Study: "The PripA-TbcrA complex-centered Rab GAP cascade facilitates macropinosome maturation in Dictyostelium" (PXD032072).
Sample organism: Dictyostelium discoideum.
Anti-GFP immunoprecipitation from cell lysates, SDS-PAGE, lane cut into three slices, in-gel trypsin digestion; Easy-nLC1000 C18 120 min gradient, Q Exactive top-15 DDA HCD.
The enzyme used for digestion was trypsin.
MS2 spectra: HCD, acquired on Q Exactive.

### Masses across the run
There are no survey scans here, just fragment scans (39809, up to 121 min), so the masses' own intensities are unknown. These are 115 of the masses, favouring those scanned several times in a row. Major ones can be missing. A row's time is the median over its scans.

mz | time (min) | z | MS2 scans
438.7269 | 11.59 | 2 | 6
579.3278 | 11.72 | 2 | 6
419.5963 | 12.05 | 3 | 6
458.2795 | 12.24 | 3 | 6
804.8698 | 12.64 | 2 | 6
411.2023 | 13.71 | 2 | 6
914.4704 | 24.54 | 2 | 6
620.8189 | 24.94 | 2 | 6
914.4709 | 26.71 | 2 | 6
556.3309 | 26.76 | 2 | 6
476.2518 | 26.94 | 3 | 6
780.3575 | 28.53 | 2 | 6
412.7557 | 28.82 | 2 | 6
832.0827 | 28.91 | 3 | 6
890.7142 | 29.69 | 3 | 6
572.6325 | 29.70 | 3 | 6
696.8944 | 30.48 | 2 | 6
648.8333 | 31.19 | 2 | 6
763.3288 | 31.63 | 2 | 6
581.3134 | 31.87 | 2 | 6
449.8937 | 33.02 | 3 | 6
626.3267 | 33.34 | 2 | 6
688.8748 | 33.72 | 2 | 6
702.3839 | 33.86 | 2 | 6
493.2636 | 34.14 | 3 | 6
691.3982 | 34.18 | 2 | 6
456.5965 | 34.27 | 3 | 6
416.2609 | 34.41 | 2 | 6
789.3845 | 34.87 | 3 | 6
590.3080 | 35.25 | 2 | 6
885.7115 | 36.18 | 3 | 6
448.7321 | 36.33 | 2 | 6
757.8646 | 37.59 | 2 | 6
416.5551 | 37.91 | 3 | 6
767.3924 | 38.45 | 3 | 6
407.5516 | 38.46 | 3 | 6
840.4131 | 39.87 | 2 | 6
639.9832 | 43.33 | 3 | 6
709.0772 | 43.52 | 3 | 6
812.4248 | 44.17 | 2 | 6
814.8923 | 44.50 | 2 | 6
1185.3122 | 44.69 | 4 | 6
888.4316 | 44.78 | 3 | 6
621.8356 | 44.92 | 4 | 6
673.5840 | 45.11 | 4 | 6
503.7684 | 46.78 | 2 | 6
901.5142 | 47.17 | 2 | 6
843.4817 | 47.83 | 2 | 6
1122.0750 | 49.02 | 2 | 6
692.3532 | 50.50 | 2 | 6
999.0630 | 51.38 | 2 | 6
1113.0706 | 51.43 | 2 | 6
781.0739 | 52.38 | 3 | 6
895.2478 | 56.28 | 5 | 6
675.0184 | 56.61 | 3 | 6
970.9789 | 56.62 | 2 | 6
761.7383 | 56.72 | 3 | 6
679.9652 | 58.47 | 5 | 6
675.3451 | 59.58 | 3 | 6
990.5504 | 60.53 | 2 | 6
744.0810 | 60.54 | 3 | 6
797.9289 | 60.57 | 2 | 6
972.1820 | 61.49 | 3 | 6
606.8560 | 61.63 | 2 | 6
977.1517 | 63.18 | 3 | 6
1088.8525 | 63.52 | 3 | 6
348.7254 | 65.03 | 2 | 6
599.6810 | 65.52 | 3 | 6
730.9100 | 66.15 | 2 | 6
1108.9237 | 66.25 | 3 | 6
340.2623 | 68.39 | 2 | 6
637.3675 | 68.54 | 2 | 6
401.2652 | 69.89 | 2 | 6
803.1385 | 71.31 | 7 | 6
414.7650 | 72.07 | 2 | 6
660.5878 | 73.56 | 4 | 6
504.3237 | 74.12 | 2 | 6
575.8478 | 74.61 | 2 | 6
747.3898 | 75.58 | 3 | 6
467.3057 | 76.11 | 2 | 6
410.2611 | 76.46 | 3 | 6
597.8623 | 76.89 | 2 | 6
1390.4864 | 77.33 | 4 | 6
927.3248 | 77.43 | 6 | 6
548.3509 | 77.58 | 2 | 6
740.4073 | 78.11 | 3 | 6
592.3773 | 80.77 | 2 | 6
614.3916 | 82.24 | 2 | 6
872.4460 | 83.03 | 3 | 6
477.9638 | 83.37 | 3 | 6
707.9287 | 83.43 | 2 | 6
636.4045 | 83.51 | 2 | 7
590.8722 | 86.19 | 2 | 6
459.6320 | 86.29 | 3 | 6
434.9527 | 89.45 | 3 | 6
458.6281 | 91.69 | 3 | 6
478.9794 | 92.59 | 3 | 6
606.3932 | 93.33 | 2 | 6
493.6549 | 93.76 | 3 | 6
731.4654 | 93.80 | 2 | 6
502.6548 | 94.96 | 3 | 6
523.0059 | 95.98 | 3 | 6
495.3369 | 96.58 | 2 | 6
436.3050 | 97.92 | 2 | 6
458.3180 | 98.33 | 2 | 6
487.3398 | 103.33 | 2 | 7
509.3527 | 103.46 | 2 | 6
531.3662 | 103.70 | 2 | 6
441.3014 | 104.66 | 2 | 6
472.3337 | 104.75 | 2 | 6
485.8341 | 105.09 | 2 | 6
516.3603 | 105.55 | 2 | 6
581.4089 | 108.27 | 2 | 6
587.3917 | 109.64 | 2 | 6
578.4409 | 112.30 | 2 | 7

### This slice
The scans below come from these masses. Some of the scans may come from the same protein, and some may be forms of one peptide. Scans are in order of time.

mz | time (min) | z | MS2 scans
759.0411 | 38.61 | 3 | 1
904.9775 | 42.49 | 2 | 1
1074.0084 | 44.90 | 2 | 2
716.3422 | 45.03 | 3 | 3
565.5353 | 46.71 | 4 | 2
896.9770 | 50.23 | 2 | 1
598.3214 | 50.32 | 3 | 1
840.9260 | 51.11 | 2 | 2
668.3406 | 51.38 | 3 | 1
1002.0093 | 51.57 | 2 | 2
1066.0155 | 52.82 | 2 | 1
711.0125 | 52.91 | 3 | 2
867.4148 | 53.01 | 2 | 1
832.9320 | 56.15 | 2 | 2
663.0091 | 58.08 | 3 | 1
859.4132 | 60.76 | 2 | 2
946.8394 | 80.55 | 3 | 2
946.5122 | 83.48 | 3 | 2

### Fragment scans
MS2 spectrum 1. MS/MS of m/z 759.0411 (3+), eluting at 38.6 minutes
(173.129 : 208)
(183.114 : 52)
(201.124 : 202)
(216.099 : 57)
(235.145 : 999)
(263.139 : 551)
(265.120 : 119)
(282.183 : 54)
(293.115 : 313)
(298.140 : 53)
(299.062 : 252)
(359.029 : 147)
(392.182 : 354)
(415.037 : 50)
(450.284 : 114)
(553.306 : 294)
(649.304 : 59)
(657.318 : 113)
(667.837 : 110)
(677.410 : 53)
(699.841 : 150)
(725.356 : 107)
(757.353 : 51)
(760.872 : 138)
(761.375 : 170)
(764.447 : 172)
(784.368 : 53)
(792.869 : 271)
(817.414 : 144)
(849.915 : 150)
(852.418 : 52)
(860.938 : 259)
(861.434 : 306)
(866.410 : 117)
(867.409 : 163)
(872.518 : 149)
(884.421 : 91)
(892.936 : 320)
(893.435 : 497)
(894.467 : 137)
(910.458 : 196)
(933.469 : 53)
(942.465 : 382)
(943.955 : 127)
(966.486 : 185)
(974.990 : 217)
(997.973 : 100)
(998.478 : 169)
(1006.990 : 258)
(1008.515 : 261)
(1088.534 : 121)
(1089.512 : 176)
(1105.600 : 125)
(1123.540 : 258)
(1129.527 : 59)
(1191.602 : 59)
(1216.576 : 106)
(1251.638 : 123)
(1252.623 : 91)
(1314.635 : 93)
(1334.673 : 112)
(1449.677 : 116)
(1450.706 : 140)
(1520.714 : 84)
Marked peaks: 450.284 is y3 | 677.410 is y5 | 764.447 is y6 | 1008.515 is y8 | 1123.540 is y9 | 1251.638 is y10 | 699.841 is y11(2+) | 757.353 is y12(2+) | 792.869 is y13(2+) | 892.936 is y15(2+) | 942.465 is y16(2+) | 1006.990 is y17(2+) | 1088.534 is y18(2+) | 263.139 is b2 | 392.182 is b3 | 1334.673 is y11-64 | 667.837 is y11-64(2+) | 725.356 is y12-64(2+) | 760.872 is y13-64(2+) | 784.368 is y13-17(2+) | 860.938 is y15-64(2+) | 884.421 is y15-17(2+) | 933.469 is y16-18(2+) | 974.990 is y17-64(2+) | 997.973 is y17-18(2+) | 998.478 is y17-17(2+) | 235.145 is a2 | 173.129 is internal SL-28 | 183.114 is internal SL-18 | 201.124 is internal SL | 216.099 is internal SQ | 265.120 is internal YE-28 | 293.115 is internal YE | 761.375 is y13-64(2+) iso1 | 861.434 is y15-64(2+) iso1 | 893.435 is y15(2+) iso1
Leading candidate: VYEVSLADM(ox)KDDESQVFRK (0.99)

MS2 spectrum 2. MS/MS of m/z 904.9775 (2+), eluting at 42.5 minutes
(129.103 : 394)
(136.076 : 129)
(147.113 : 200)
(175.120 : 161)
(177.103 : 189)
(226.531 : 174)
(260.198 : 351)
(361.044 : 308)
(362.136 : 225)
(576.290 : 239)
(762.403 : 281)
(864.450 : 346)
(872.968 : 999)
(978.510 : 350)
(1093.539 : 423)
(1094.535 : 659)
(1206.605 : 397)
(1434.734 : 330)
Marked peaks: 147.113 is y1 | 260.198 is y2 | 762.403 is y7 | 1093.539 is y10 | 1434.734 is b13 | 129.103 is y1-18 | 872.968 is prec-64(2+) | 362.136 is internal M(ox)VD
Leading candidate: KM(ox)VDILTETVSSNDLK (0.90)

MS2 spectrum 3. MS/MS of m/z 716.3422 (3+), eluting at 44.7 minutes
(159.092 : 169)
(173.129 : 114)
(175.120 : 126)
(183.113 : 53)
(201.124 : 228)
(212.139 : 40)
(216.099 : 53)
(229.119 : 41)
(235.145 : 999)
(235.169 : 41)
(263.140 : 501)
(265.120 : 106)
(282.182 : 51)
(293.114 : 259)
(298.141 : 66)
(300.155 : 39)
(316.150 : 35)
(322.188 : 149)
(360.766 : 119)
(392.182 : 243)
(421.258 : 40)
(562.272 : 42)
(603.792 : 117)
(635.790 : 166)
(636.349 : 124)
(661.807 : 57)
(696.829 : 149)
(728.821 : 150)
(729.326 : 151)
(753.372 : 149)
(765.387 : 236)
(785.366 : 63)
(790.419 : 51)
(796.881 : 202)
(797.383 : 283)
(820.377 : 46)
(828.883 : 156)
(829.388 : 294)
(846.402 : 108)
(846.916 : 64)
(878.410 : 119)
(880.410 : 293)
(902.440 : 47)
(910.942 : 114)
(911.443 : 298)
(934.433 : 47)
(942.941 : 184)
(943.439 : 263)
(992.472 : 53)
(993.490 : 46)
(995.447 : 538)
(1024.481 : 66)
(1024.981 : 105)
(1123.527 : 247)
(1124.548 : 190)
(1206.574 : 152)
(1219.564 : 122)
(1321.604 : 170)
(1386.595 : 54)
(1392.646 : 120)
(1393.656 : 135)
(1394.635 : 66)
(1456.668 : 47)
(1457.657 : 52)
Against scan 1, this peptide measures about 128.10 Da lighter. The peaks in common include that scan's b2 and b3. Moved by the same mass: scan 1's y3 to 322.188 (y2 here), y6 to 636.349 (y5 here), y8 to 880.410 (y7 here), y9 to 995.447 (y8 here), y10 to 1123.527 (y9 here).
Marked peaks: 175.120 is y1 | 322.188 is y2 | 421.258 is y3 | 636.349 is y5 | 765.387 is y6 | 880.410 is y7 | 995.447 is y8 | 1123.527 is y9 | 562.272 is y9(2+) | 635.790 is y10(2+) | 728.821 is y12(2+) | 785.366 is y13(2+) | 828.883 is y14(2+) | 878.410 is y15(2+) | 942.941 is y16(2+) | 263.140 is b2 | 392.182 is b3 | 1024.481 is b9 | 1206.574 is y10-64 | 603.792 is y10-64(2+) | 1321.604 is y11-64 | 1392.646 is y12-64 | 696.829 is y12-64(2+) | 796.881 is y14-64(2+) | 820.377 is y14-17(2+) | 910.942 is y16-64(2+) | 934.433 is y16-17(2+) | 235.145 is a2 | 173.129 is internal SL-28 | 183.113 is internal SL-18 | 201.124 is internal SL | 216.099 is internal SQ | 229.119 is internal EV | 265.120 is internal YE-28 | 293.114 is internal YE | 298.141 is internal EVS-18 | 300.155 is internal LAD | 316.150 is internal EVS | 729.326 is y12(2+) iso1 | 797.383 is y14-64(2+) iso1 | 829.388 is y14(2+) iso1 | 943.439 is y16(2+) iso1 | 1393.656 is y12-64 iso1
Leading candidate: VYEVSLADM(ox)KDDESQVFR (0.99)

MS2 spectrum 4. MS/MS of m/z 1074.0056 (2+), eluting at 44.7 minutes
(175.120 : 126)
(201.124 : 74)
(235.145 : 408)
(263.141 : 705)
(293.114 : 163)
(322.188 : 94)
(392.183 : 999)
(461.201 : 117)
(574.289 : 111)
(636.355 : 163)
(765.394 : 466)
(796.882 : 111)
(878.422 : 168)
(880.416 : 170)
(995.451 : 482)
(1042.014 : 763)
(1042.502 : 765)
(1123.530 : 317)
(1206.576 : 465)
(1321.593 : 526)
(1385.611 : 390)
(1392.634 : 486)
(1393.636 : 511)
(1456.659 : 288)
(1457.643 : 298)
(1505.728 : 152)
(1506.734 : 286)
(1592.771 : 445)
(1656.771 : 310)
Same neutral mass as scan 3, in a different charge state and at about the same time. Shared peaks include that scan's y1, y2, y5, y6, y7, y8, y9 and y15(2+).
Marked peaks: 175.120 is y1 | 322.188 is y2 | 636.355 is y5 | 765.394 is y6 | 880.416 is y7 | 995.451 is y8 | 1123.530 is y9 | 1385.611 is y11 | 1456.659 is y12 | 1656.771 is y14 | 878.422 is y15(2+) | 263.141 is b2 | 392.183 is b3 | 1505.728 is y13-64 | 1592.771 is y14-64 | 235.145 is a2 | 1042.014 is prec-64(2+) | 201.124 is internal SL | 293.114 is internal YE
Leading candidate: VYEVSLADM(ox)KDDESQVFR (0.99)

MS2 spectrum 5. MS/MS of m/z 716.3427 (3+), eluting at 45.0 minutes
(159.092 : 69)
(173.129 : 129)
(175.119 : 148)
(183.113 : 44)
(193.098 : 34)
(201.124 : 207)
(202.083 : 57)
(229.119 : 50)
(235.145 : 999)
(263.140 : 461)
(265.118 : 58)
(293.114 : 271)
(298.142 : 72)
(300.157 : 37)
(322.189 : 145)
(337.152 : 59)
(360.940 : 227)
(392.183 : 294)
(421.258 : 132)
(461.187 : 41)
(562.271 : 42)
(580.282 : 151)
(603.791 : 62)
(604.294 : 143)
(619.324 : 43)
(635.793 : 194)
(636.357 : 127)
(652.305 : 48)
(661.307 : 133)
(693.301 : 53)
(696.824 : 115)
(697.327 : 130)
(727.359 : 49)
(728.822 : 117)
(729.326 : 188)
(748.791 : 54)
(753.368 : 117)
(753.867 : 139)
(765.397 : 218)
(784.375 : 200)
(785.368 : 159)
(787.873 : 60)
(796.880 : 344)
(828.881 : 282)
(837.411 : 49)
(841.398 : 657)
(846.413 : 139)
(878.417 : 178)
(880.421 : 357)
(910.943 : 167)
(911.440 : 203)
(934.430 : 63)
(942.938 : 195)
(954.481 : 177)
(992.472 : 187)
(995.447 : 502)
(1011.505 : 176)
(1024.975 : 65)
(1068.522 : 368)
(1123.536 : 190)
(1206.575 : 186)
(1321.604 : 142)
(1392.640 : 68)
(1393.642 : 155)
Same precursor as scan 3 and at about the same time. The peaks in common include that scan's y9, y9(2+), y10(2+), y12(2+), y13(2+), y14(2+), y15(2+) and y16(2+).
Marked peaks: 175.119 is y1 | 322.189 is y2 | 421.258 is y3 | 765.397 is y6 | 880.421 is y7 | 995.447 is y8 | 1123.536 is y9 | 562.271 is y9(2+) | 635.793 is y10(2+) | 693.301 is y11(2+) | 728.822 is y12(2+) | 785.368 is y13(2+) | 828.881 is y14(2+) | 878.417 is y15(2+) | 942.938 is y16(2+) | 263.140 is b2 | 392.183 is b3 | 619.324 is y5-17 | 1206.575 is y10-64 | 603.791 is y10-64(2+) | 1321.604 is y11-64 | 661.307 is y11-64(2+) | 1392.640 is y12-64 | 696.824 is y12-64(2+) | 753.368 is y13-64(2+) | 796.880 is y14-64(2+) | 846.413 is y15-64(2+) | 910.943 is y16-64(2+) | 934.430 is y16-17(2+) | 235.145 is a2 | 173.129 is internal SL-28 | 183.113 is internal SL-18 | 201.124 is internal SL | 229.119 is internal EV | 265.118 is internal YE-28 | 293.114 is internal YE | 300.157 is internal LAD | 697.327 is y12-64(2+) iso1 | 729.326 is y12(2+) iso1 | 753.867 is y13-64(2+) iso1 | 911.440 is y16-64(2+) iso1
Leading candidate: VYEVSLADM(ox)KDDESQVFR (0.99)

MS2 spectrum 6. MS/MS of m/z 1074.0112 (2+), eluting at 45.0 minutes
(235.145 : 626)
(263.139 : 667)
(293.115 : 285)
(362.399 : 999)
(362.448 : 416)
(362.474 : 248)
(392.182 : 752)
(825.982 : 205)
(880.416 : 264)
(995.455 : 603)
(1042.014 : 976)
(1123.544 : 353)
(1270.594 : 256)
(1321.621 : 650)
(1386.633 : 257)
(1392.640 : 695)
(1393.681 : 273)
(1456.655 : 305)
The same neutral mass as scan 5, at another charge and at about the same time. Recurring here: that scan's b2, b3, y7, y8 and y9.
Marked peaks: 880.416 is y7 | 995.455 is y8 | 1123.544 is y9 | 1270.594 is y10 | 1456.655 is y12 | 263.139 is b2 | 392.182 is b3 | 1392.640 is y12-64 | 235.145 is a2 | 1042.014 is prec-64(2+) | 293.115 is internal YE
Leading candidate: VYEVSLADM(ox)KDDESQVFR (0.90)

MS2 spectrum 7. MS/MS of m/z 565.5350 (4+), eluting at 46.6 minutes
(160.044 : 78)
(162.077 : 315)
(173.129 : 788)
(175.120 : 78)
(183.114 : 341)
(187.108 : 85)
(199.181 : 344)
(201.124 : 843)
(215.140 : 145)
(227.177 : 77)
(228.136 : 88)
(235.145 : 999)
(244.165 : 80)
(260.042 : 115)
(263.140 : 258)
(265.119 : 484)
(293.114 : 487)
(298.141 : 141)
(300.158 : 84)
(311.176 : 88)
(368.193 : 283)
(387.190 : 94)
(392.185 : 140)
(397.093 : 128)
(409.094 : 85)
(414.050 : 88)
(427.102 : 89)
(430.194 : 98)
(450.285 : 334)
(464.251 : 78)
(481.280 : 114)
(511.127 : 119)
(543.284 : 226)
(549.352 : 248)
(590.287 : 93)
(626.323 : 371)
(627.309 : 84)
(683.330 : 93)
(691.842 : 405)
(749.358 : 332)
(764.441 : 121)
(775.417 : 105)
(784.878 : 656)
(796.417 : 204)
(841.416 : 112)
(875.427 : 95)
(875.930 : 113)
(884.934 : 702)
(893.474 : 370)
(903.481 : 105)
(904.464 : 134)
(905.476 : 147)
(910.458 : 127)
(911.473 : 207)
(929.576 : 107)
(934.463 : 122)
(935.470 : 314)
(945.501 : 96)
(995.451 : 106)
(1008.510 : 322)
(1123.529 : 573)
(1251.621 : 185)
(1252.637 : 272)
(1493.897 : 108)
Against scan 1, the neutral mass is about 15.99 Da lighter. Recurring here: scan 1's b2, b3, y3, y6, y8, y9 and y10. Shifted by that mass, divided by the ion's charge: that scan's y11(2+) to 691.842, y12(2+) to 749.358, y13(2+) to 784.878, y15(2+) to 884.934, y16(2+) to 934.463.
Marked peaks: 450.285 is y3 | 549.352 is y4 | 764.441 is y6 | 893.474 is y7 | 1008.510 is y8 | 1123.529 is y9 | 1251.621 is y10 | 626.323 is y10(2+) | 691.842 is y11(2+) | 749.358 is y12(2+) | 784.878 is y13(2+) | 841.416 is y14(2+) | 884.934 is y15(2+) | 590.287 is y15(3+) | 934.463 is y16(2+) | 263.140 is b2 | 392.185 is b3 | 683.330 is y11-17(2+) | 875.930 is y15-18(2+) | 235.145 is a2 | 173.129 is internal SL-28 | 183.114 is internal SL-18 | 187.108 is internal VS | 201.124 is internal SL | 228.136 is internal QV | 265.119 is internal YE-28 | 293.114 is internal YE | 300.158 is internal LAD | 387.190 is internal SLAD
Leading candidate: VYEVSLADMKDDESQVFRK (0.99)

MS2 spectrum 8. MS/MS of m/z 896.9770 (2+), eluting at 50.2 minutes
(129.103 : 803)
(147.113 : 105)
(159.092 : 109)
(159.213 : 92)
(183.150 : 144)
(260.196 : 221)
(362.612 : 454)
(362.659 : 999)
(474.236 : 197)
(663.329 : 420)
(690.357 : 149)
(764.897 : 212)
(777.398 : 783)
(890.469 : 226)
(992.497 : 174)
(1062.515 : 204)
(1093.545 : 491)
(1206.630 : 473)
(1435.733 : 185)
Relative to scan 2, the neutral mass is about 16.00 Da lighter. Recurring here: that scan's y1, y2 and y10.
Marked peaks: 147.113 is y1 | 260.196 is y2 | 663.329 is y6 | 992.497 is y9 | 1093.545 is y10 | 1206.630 is y11 | 474.236 is b4 | 129.103 is y1-18
Leading candidate: KMVDILTETVSSNDLK (0.90)

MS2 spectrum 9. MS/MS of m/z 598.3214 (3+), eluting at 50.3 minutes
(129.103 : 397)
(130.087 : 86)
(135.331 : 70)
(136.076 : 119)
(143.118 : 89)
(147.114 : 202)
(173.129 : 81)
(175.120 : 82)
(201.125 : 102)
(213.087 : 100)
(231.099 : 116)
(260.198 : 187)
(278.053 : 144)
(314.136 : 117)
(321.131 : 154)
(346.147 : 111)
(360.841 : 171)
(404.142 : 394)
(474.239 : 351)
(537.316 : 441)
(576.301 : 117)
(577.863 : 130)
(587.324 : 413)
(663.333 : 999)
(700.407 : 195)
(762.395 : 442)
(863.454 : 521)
The same neutral mass as scan 8, in a different charge state and at about the same time. Recurring here: that scan's b4, y1, y2 and y6.
Marked peaks: 147.114 is y1 | 260.198 is y2 | 576.301 is y5 | 663.333 is y6 | 762.395 is y7 | 863.454 is y8 | 474.239 is b4 | 587.324 is b5 | 700.407 is b6 | 129.103 is y1-18 | 130.087 is y1-17 | 173.129 is internal TV-28 | 201.125 is internal TV | 213.087 is internal TE-18 | 231.099 is internal TE | 346.147 is internal MVD | 404.142 is internal SSND
Leading candidate: KMVDILTETVSSNDLK (0.99)

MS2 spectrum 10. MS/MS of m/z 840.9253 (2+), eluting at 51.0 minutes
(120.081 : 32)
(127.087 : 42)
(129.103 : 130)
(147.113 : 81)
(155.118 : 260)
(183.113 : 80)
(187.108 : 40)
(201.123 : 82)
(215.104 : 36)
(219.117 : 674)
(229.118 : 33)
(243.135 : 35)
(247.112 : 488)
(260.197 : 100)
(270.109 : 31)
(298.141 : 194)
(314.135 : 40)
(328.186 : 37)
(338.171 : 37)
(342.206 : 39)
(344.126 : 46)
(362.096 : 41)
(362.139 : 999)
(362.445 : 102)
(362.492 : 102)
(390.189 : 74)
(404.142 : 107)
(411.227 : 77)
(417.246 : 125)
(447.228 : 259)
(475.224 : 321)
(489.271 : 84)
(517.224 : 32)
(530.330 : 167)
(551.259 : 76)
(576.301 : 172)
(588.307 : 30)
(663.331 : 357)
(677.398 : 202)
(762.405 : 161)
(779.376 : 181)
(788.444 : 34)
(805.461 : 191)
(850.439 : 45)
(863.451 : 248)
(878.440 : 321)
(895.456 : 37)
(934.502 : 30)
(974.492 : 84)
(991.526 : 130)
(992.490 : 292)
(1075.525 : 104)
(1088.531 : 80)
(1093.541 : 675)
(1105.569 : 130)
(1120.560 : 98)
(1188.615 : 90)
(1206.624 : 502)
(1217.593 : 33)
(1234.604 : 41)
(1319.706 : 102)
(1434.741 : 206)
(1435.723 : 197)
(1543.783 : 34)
Relative to scan 2, this peptide measures about 128.10 Da lighter. Shared peaks include that scan's y1, y2, y7 and y10.
Marked peaks: 147.113 is y1 | 260.197 is y2 | 489.271 is y4 | 576.301 is y5 | 663.331 is y6 | 762.405 is y7 | 863.451 is y8 | 992.490 is y9 | 1093.541 is y10 | 1206.624 is y11 | 1319.706 is y12 | 1434.741 is y13 | 247.112 is b2 | 362.139 is b3 | 475.224 is b4 | 588.307 is b5 | 129.103 is y1-18 | 974.492 is y9-18 | 1075.525 is y10-18 | 1188.615 is y11-18 | 183.113 is b2-64 | 298.141 is b3-64 | 344.126 is b3-18 | 411.227 is b4-64 | 219.117 is a2 | 447.228 is a4 | 187.108 is internal VS | 201.123 is internal TV | 215.104 is internal VD | 229.118 is internal DI | 328.186 is internal VDI | 342.206 is internal DIL | 404.142 is internal SSND
Leading candidate: M(ox)VDILTETVSSNDLK (0.99)

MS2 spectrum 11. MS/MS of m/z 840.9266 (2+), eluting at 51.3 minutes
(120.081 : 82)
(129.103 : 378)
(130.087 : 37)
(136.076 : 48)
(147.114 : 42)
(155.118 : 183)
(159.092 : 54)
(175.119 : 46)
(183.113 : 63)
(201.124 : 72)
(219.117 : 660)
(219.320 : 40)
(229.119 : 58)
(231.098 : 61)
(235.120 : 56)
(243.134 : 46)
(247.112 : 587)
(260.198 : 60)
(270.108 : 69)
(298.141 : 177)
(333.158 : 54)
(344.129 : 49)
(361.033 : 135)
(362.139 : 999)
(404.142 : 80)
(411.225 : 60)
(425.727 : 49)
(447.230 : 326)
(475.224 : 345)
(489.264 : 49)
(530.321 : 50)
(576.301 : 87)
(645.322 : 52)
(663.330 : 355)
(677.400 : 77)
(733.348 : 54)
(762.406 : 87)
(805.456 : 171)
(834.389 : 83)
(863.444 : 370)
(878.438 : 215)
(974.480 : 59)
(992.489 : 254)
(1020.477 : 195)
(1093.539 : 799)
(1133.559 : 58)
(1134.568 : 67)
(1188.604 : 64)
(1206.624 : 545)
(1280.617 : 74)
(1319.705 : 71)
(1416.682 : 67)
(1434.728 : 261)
Same precursor as scan 10 and at about the same time. Shared peaks include scan 10's y6, y7, y8, y9, y10, y11, y12 and y13.
Marked peaks: 147.114 is y1 | 260.198 is y2 | 489.264 is y4 | 576.301 is y5 | 663.330 is y6 | 762.406 is y7 | 863.444 is y8 | 992.489 is y9 | 1093.539 is y10 | 1206.624 is y11 | 1319.705 is y12 | 1434.728 is y13 | 247.112 is b2 | 362.139 is b3 | 475.224 is b4 | 129.103 is y1-18 | 130.087 is y1-17 | 645.322 is y6-18 | 974.480 is y9-18 | 1188.604 is y11-18 | 183.113 is b2-64 | 298.141 is b3-64 | 344.129 is b3-18 | 411.225 is b4-64 | 219.117 is a2 | 447.230 is a4 | 201.124 is internal TV | 229.119 is internal DI | 231.098 is internal TE | 404.142 is internal SSND
Leading candidate: M(ox)VDILTETVSSNDLK (0.99)

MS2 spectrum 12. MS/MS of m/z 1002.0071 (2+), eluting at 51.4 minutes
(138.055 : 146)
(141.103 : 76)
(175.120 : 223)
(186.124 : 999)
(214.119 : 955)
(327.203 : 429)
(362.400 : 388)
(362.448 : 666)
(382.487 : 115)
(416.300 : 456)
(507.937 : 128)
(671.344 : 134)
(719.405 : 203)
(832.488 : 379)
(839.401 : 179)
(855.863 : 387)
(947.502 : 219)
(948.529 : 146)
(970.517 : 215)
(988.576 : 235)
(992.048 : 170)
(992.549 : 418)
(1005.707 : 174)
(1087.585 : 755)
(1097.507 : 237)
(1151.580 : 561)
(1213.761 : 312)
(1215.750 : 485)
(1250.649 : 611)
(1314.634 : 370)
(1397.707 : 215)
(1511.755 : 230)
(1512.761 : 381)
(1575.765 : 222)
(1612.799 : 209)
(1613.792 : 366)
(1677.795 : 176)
Marked peaks: 175.120 is y1 | 416.300 is y3 | 719.405 is y6 | 832.488 is y7 | 947.502 is y8 | 1151.580 is y10 | 1314.634 is y11 | 1575.765 is y13 | 214.119 is b2 | 327.203 is b3 | 1397.707 is y12-64 | 1511.755 is y13-64 | 1612.799 is y14-64 | 671.344 is b6-18 | 186.124 is a2 | 1512.761 is y13-64 iso1 | 1613.792 is y14-64 iso1
Leading candidate: NVLTNFYGM(ox)DLTSDKLR (0.99)

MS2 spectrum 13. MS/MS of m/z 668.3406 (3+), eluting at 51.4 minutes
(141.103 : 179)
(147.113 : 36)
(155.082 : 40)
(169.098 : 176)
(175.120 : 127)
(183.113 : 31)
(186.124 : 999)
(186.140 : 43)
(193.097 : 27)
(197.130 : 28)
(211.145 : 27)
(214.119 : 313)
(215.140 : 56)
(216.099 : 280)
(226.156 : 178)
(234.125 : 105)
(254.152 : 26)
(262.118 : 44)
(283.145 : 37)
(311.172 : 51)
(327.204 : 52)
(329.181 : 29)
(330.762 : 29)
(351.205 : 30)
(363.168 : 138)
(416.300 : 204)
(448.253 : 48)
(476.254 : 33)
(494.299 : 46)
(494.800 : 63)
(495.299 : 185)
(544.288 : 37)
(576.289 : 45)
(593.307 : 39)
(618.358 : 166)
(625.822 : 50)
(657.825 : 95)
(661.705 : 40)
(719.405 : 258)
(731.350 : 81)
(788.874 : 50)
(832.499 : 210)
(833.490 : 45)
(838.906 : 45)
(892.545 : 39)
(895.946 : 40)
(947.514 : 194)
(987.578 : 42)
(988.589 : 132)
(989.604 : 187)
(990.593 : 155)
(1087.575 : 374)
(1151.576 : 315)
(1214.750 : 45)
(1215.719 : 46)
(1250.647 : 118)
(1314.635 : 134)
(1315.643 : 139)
The same neutral mass as scan 12, in a different charge state and at about the same time. Recurring here: that scan's b3, y1, y3, y6, y7, y8, y10 and y11.
Marked peaks: 175.120 is y1 | 416.300 is y3 | 618.358 is y5 | 719.405 is y6 | 832.499 is y7 | 947.514 is y8 | 1151.576 is y10 | 576.289 is y10(2+) | 1314.635 is y11 | 657.825 is y11(2+) | 731.350 is y12(2+) | 838.906 is y14(2+) | 214.119 is b2 | 327.204 is b3 | 351.205 is y6-18(2+) | 1087.575 is y10-64 | 1250.647 is y11-64 | 625.822 is y11-64(2+) | 186.124 is a2 | 197.130 is internal LT-18 | 215.140 is internal LT | 216.099 is internal TN | 234.125 is internal NF-28 | 262.118 is internal NF | 311.172 is internal LTN-18 | 329.181 is internal LTN | 363.168 is internal TNF | 476.254 is internal LTNF | 1315.643 is y11 iso1
Leading candidate: NVLTNFYGM(ox)DLTSDKLR (0.99)

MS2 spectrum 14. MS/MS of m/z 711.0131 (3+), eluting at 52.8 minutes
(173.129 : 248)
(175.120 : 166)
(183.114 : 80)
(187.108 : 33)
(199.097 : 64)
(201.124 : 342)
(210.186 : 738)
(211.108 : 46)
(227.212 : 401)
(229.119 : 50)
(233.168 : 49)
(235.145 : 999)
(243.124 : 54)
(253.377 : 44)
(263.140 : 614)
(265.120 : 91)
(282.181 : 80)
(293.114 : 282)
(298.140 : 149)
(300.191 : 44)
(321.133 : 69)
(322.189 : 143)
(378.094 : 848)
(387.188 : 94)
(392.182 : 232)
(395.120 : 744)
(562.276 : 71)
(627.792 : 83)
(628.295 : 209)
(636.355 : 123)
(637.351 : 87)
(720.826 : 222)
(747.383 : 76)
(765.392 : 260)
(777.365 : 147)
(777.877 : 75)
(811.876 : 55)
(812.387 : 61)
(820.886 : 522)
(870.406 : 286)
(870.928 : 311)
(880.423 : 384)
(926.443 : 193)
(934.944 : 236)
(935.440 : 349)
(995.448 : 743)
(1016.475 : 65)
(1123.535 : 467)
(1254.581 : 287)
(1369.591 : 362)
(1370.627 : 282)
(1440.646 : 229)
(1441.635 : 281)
Relative to scan 4, this peptide measures about 15.98 Da lighter. The peaks in common include scan 4's b3, y1, y2, y5, y6, y7, y8 and y9.
Marked peaks: 175.120 is y1 | 322.189 is y2 | 636.355 is y5 | 765.392 is y6 | 880.423 is y7 | 995.448 is y8 | 1123.535 is y9 | 562.276 is y9(2+) | 1254.581 is y10 | 627.792 is y10(2+) | 1369.591 is y11 | 1440.646 is y12 | 720.826 is y12(2+) | 777.365 is y13(2+) | 820.886 is y14(2+) | 870.406 is y15(2+) | 934.944 is y16(2+) | 1016.475 is y17(2+) | 263.140 is b2 | 392.182 is b3 | 747.383 is y6-18 | 811.876 is y14-18(2+) | 926.443 is y16-17(2+) | 235.145 is a2 | 173.129 is internal SL-28 | 183.114 is internal SL-18 | 187.108 is internal VS | 201.124 is internal SL | 211.108 is internal EV-18 | 229.119 is internal EV | 265.120 is internal YE-28 | 282.181 is internal VSL-18 | 293.114 is internal YE | 300.191 is internal VSL | 387.188 is internal SLAD | 935.440 is y16(2+) iso1
Leading candidate: VYEVSLADMKDDESQVFR (0.99)

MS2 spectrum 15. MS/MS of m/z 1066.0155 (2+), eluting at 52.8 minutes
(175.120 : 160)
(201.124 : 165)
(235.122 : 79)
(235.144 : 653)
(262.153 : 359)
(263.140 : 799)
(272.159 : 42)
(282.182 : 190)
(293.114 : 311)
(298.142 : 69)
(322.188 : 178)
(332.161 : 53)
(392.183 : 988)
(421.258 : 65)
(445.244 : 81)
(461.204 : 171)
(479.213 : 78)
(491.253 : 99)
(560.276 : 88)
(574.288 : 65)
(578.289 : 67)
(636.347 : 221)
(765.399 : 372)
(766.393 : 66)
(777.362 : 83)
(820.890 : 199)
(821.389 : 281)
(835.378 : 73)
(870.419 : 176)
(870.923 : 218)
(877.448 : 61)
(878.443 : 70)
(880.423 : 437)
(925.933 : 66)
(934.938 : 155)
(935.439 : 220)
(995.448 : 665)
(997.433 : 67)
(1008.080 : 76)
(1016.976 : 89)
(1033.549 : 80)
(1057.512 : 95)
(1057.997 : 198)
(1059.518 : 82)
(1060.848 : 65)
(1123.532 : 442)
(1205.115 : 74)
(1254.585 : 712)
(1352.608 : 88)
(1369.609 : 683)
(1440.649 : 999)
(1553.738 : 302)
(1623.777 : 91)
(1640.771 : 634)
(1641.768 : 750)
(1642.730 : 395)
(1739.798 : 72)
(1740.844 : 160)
The same neutral mass as scan 14, in a different charge state and at about the same time. Recurring here: scan 14's y9, y10, y11, y12, y13(2+), y14(2+), y15(2+) and y16(2+).
Marked peaks: 175.120 is y1 | 322.188 is y2 | 421.258 is y3 | 636.347 is y5 | 765.399 is y6 | 880.423 is y7 | 995.448 is y8 | 1123.532 is y9 | 1254.585 is y10 | 1369.609 is y11 | 1440.649 is y12 | 1553.738 is y13 | 777.362 is y13(2+) | 1640.771 is y14 | 820.890 is y14(2+) | 870.419 is y15(2+) | 934.938 is y16(2+) | 263.140 is b2 | 392.183 is b3 | 491.253 is b4 | 578.289 is b5 | 925.933 is y16-18(2+) | 560.276 is b5-18 | 235.144 is a2 | 1057.512 is prec-17(2+) | 201.124 is internal SL | 272.159 is internal SLA | 293.114 is internal YE | 479.213 is internal YEVS | 821.389 is y14(2+) iso1 | 870.923 is y15(2+) iso1 | 935.439 is y16(2+) iso1 | 1641.768 is y14 iso1
Leading candidate: VYEVSLADMKDDESQVFR (0.99)

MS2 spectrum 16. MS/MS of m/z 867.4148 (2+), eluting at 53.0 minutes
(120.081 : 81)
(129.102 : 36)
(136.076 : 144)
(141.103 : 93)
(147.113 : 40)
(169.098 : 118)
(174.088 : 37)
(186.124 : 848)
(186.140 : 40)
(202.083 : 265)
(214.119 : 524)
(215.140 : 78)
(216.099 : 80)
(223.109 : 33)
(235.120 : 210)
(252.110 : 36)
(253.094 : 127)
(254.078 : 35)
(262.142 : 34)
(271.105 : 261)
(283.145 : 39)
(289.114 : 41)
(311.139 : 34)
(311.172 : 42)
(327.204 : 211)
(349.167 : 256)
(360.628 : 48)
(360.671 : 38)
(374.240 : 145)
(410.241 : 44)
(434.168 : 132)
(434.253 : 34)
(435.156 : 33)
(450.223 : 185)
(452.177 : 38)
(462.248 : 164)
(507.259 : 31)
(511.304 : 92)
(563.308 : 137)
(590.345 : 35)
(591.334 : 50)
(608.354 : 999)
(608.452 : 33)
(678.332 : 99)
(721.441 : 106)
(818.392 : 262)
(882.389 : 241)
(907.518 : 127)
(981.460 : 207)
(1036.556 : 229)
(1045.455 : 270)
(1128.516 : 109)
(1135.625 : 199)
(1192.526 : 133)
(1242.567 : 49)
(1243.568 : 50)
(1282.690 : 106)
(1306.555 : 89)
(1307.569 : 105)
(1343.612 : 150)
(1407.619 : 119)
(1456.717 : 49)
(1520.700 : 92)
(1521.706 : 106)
Against scan 12, the neutral mass is about 269.18 Da lighter. Recurring here: scan 12's b2 and b3. Shifted by that mass: scan 12's y3 to 147.113 (y1 here), y6 to 450.223 (y4 here), y7 to 563.308 (y5 here), y8 to 678.332 (y6 here), y10 to 882.389 (y8 here).
Marked peaks: 147.113 is y1 | 262.142 is y2 | 450.223 is y4 | 563.308 is y5 | 678.332 is y6 | 882.389 is y8 | 1045.455 is y9 | 1192.526 is y10 | 1306.555 is y11 | 1407.619 is y12 | 1520.700 is y13 | 214.119 is b2 | 327.204 is b3 | 129.102 is y1-18 | 818.392 is y8-64 | 981.460 is y9-64 | 1242.567 is y11-64 | 1343.612 is y12-64 | 410.241 is b4-18 | 186.124 is a2 | 120.081 is imm F | 136.076 is imm Y | 1243.568 is y11-64 iso1 | 1307.569 is y11 iso1 | 1521.706 is y13 iso1
Leading candidate: NVLTNFYGM(ox)DLTSDK (0.99)
Apparently also in the isolation window: NSSYFVEWIPHNIK/2 at m/z 867.45, with 202.083 is b2 | 289.114 is b3 | 374.240 is y3 | 452.177 is b4 | 511.304 is y4 | 608.354 is y5 | 721.441 is y6 | 907.518 is y7 | 1036.556 is y8 | 1135.625 is y9

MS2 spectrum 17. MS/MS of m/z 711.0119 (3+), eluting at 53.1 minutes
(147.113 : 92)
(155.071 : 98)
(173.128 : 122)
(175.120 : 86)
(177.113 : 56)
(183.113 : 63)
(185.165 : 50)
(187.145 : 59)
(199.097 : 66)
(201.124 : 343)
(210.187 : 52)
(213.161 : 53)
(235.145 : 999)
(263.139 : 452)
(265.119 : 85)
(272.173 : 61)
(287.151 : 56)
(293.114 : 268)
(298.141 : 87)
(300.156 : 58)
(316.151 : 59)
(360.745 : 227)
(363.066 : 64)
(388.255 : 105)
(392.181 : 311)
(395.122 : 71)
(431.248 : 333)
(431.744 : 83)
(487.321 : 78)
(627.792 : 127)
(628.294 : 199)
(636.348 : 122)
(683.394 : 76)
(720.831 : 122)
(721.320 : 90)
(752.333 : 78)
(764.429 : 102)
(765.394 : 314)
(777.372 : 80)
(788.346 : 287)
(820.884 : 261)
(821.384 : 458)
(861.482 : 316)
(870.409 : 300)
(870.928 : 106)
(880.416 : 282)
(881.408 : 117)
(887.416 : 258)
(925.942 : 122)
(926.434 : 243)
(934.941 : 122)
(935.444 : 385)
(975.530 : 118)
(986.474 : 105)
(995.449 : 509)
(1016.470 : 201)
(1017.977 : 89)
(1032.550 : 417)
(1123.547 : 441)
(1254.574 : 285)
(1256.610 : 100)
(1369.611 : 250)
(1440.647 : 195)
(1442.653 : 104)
The same neutral mass as scan 15, in a different charge state and at about the same time. Recurring here: scan 15's y9, y10, y11, y12, y13(2+), y14(2+), y15(2+) and y16(2+).
Marked peaks: 175.120 is y1 | 636.348 is y5 | 765.394 is y6 | 880.416 is y7 | 995.449 is y8 | 1123.547 is y9 | 1254.574 is y10 | 627.792 is y10(2+) | 1369.611 is y11 | 1440.647 is y12 | 720.831 is y12(2+) | 777.372 is y13(2+) | 820.884 is y14(2+) | 870.409 is y15(2+) | 934.941 is y16(2+) | 1016.470 is y17(2+) | 263.139 is b2 | 392.181 is b3 | 925.942 is y16-18(2+) | 926.434 is y16-17(2+) | 235.145 is a2 | 173.128 is internal SL-28 | 183.113 is internal SL-18 | 201.124 is internal SL | 265.119 is internal YE-28 | 293.114 is internal YE | 298.141 is internal EVS-18 | 300.156 is internal LAD | 316.151 is internal EVS | 821.384 is y14(2+) iso1
Leading candidate: VYEVSLADMKDDESQVFR (0.99)

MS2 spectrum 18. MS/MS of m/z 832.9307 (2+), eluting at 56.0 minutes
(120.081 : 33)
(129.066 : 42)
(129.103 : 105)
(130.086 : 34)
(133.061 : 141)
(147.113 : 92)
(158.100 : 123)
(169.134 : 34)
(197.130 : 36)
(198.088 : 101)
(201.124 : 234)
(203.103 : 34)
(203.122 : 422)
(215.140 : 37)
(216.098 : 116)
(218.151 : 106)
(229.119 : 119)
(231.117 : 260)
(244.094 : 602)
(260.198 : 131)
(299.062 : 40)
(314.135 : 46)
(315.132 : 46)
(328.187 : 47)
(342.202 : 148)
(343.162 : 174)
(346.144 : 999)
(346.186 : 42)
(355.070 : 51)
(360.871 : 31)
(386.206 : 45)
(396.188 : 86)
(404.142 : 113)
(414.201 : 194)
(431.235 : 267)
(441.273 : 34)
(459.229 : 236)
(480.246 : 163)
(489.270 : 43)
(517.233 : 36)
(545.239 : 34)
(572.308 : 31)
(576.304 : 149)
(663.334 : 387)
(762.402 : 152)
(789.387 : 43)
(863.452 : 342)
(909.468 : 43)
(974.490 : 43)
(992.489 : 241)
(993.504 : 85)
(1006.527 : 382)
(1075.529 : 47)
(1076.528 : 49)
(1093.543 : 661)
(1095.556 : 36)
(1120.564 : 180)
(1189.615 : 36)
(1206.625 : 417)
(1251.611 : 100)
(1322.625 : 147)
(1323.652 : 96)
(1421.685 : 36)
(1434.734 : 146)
Relative to scan 10, this peptide measures about 15.99 Da lighter. Recurring here: that scan's y5, y6, y7, y8, y9, y10, y11 and y13. Moved by the same mass: that scan's b2 to 231.117, b3 to 346.144, b4 to 459.229, b5 to 572.308.
Marked peaks: 147.113 is y1 | 260.198 is y2 | 489.270 is y4 | 576.304 is y5 | 663.334 is y6 | 762.402 is y7 | 863.452 is y8 | 992.489 is y9 | 1093.543 is y10 | 1206.625 is y11 | 1434.734 is y13 | 231.117 is b2 | 346.144 is b3 | 459.229 is b4 | 572.308 is b5 | 129.103 is y1-18 | 130.086 is y1-17 | 974.490 is y9-18 | 1075.529 is y10-18 | 203.122 is a2 | 431.235 is a4 | 197.130 is internal LT-18 | 201.124 is internal TV | 215.140 is internal LT | 229.119 is internal DI | 328.187 is internal VDI | 342.202 is internal DIL | 343.162 is internal NDL | 404.142 is internal SSND | 441.273 is internal VDIL | 1076.528 is y10-18 iso1
Leading candidate: MVDILTETVSSNDLK (0.99)

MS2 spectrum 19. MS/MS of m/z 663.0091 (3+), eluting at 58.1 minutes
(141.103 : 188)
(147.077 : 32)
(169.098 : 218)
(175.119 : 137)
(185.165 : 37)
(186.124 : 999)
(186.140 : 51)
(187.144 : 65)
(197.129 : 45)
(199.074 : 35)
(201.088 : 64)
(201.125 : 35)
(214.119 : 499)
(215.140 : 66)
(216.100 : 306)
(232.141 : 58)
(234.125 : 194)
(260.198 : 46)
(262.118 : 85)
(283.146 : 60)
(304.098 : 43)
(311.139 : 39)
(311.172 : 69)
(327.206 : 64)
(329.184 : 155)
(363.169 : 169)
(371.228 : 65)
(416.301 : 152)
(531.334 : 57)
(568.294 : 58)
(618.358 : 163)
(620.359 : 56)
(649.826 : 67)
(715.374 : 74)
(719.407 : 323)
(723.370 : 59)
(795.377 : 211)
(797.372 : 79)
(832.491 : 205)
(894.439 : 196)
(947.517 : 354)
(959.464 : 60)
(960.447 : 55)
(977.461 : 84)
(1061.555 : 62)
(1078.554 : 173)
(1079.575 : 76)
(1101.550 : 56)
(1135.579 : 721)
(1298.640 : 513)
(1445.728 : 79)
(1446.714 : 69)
Against scan 12, this peptide measures about 15.99 Da lighter. Shared peaks include scan 12's b2, b3, y1, y3, y6, y7 and y8. Moved by the same mass: that scan's y10 to 1135.579, y11 to 1298.640.
Marked peaks: 175.119 is y1 | 416.301 is y3 | 618.358 is y5 | 719.407 is y6 | 832.491 is y7 | 947.517 is y8 | 1078.554 is y9 | 1135.579 is y10 | 568.294 is y10(2+) | 1298.640 is y11 | 649.826 is y11(2+) | 214.119 is b2 | 327.206 is b3 | 186.124 is a2 | 187.144 is internal LT-28 | 197.129 is internal LT-18 | 215.140 is internal LT | 216.100 is internal TN | 234.125 is internal NF-28 | 262.118 is internal NF | 283.146 is internal FY-28 | 304.098 is internal GMD | 311.139 is internal FY | 311.172 is internal LTN-18 | 329.184 is internal LTN | 363.169 is internal TNF
Leading candidate: NVLTNFYGMDLTSDKLR (0.99)

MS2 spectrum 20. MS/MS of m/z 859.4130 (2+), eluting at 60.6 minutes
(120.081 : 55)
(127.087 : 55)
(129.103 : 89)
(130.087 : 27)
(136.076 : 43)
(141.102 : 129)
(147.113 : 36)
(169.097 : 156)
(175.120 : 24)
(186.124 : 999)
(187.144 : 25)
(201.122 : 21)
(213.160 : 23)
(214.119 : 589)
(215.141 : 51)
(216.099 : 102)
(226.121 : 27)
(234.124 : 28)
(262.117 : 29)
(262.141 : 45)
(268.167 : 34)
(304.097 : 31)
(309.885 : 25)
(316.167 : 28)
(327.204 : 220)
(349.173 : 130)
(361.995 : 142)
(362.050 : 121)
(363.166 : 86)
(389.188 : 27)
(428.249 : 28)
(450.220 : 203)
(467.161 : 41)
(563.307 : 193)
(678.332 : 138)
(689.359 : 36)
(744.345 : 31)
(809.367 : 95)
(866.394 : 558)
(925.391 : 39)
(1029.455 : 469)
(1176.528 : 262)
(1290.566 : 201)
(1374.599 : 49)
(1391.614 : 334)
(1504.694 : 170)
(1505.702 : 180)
Compared with scan 16, this peptide measures about 16.00 Da lighter. The peaks in common include scan 16's b2, b3, y1, y2, y4, y5 and y6. Moved by the same mass: that scan's y8 to 866.394, y9 to 1029.455, y10 to 1176.528, y11 to 1290.566, y12 to 1391.614.
Marked peaks: 147.113 is y1 | 262.141 is y2 | 349.173 is y3 | 450.220 is y4 | 563.307 is y5 | 678.332 is y6 | 809.367 is y7 | 866.394 is y8 | 1029.455 is y9 | 1176.528 is y10 | 1290.566 is y11 | 1391.614 is y12 | 1504.694 is y13 | 214.119 is b2 | 327.204 is b3 | 428.249 is b4 | 689.359 is b6 | 129.103 is y1-18 | 130.087 is y1-17 | 1374.599 is y12-17 | 744.345 is y13-17(2+) | 186.124 is a2 | 187.144 is internal LT-28 | 213.160 is internal VL | 215.141 is internal LT | 216.099 is internal TN | 234.124 is internal NF-28 | 262.117 is internal NF | 304.097 is internal GMD | 363.166 is internal TNF | 467.161 is internal YGMD | 120.081 is imm F | 136.076 is imm Y | 1505.702 is y13 iso1
Leading candidate: NVLTNFYGMDLTSDK (0.99)

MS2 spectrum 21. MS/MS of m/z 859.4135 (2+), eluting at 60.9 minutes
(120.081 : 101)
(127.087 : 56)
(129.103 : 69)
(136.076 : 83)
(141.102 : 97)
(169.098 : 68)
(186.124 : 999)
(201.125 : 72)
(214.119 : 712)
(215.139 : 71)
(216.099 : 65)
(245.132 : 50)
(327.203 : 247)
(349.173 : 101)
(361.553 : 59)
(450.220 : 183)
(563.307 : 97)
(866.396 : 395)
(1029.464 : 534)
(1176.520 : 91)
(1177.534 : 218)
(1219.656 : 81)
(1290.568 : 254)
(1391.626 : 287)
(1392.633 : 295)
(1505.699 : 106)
Same precursor as scan 20 and at about the same time. Recurring here: scan 20's y3, y4, y5, y8, y9, y10, y11 and y12.
Marked peaks: 349.173 is y3 | 450.220 is y4 | 563.307 is y5 | 866.396 is y8 | 1029.464 is y9 | 1176.520 is y10 | 1290.568 is y11 | 1391.626 is y12 | 214.119 is b2 | 327.203 is b3 | 129.103 is y1-18 | 186.124 is a2 | 215.139 is internal LT | 216.099 is internal TN | 120.081 is imm F | 136.076 is imm Y | 1392.633 is y12 iso1
Leading candidate: NVLTNFYGMDLTSDK (0.99)

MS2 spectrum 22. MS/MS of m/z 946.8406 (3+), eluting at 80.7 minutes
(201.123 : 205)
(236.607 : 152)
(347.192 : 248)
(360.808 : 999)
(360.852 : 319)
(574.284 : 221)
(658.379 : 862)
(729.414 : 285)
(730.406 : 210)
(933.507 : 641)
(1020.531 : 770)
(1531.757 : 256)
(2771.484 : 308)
Marked peaks: 347.192 is y3 | 658.379 is y6 | 729.414 is y7 | 933.507 is y9 | 1020.531 is y10 | 201.123 is b2
Leading candidate: TVVDYLIGVSLN(deam)GVTTNASGFAPTLAEK (0.40) / TVVDYLIGVSLNGVTTNASGFAPTLAEK with an M+1 precursor (0.10) / TVVDYLIGVSLNGVTTN(deam)ASGFAPTLAEK (0.05)
The extra dalton could be deamidation or an isotope peak.

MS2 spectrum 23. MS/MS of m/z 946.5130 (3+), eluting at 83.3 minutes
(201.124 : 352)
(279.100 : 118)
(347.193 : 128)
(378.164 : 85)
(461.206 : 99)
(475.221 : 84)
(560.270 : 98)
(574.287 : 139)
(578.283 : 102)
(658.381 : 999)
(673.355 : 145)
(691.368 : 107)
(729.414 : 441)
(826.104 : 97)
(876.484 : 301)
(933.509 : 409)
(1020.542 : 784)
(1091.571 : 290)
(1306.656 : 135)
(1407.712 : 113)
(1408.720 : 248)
Marked peaks: 347.193 is y3 | 658.381 is y6 | 729.414 is y7 | 876.484 is y8 | 933.509 is y9 | 1020.542 is y10 | 1091.571 is y11 | 1306.656 is y13 | 1407.712 is y14 | 201.124 is b2 | 578.283 is b5 | 691.368 is b6 | 560.270 is b5-18 | 673.355 is b6-18 | 279.100 is internal DY | 378.164 is internal VDY
Leading candidate: TVVDYLIGVSLNGVTTNASGFAPTLAEK (0.90)

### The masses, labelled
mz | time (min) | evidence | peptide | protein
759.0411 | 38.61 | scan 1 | VYEVSLADM(ox)KDDESQVFRK | rps3a
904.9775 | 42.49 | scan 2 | KM(ox)VDILTETVSSNDLK | rps3a
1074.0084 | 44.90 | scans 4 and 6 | VYEVSLADM(ox)KDDESQVFR | rps3a
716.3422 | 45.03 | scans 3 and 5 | VYEVSLADM(ox)KDDESQVFR | rps3a
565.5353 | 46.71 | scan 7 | VYEVSLADMKDDESQVFRK | rps3a
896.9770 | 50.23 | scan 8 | KMVDILTETVSSNDLK | rps3a
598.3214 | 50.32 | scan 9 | KMVDILTETVSSNDLK | rps3a
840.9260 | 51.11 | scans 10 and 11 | M(ox)VDILTETVSSNDLK | rps3a
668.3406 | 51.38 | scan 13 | NVLTNFYGM(ox)DLTSDKLR | rps3a
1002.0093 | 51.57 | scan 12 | NVLTNFYGM(ox)DLTSDKLR | rps3a
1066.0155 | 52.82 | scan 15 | VYEVSLADMKDDESQVFR | rps3a
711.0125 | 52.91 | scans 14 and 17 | VYEVSLADMKDDESQVFR | rps3a
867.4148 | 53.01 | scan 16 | NVLTNFYGM(ox)DLTSDK | rps3a
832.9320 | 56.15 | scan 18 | MVDILTETVSSNDLK | rps3a
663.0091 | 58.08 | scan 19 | NVLTNFYGMDLTSDKLR | rps3a
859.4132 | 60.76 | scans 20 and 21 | NVLTNFYGMDLTSDK | rps3a
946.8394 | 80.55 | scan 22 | TVVDYLIGVSLN(deam)GVTTNASGFAPTLAEK (only a guess) | rps3a, if the peptide is right
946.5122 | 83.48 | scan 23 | TVVDYLIGVSLNGVTTNASGFAPTLAEK | rps3a

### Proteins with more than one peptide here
- Scans 1, 2, 3, 4, 5, 6, 7, 8, 9, 10, 11, 12, 13, 14, 15, 16, 17, 18, 19, 20, 21 and 23: 7 peptides of Small ribosomal subunit protein eS1 (rps3a, Q54ZW5). These scans cover residues 64-82, 94-110 and 166-209 of its 273 residues. Scan 22 may belong here too.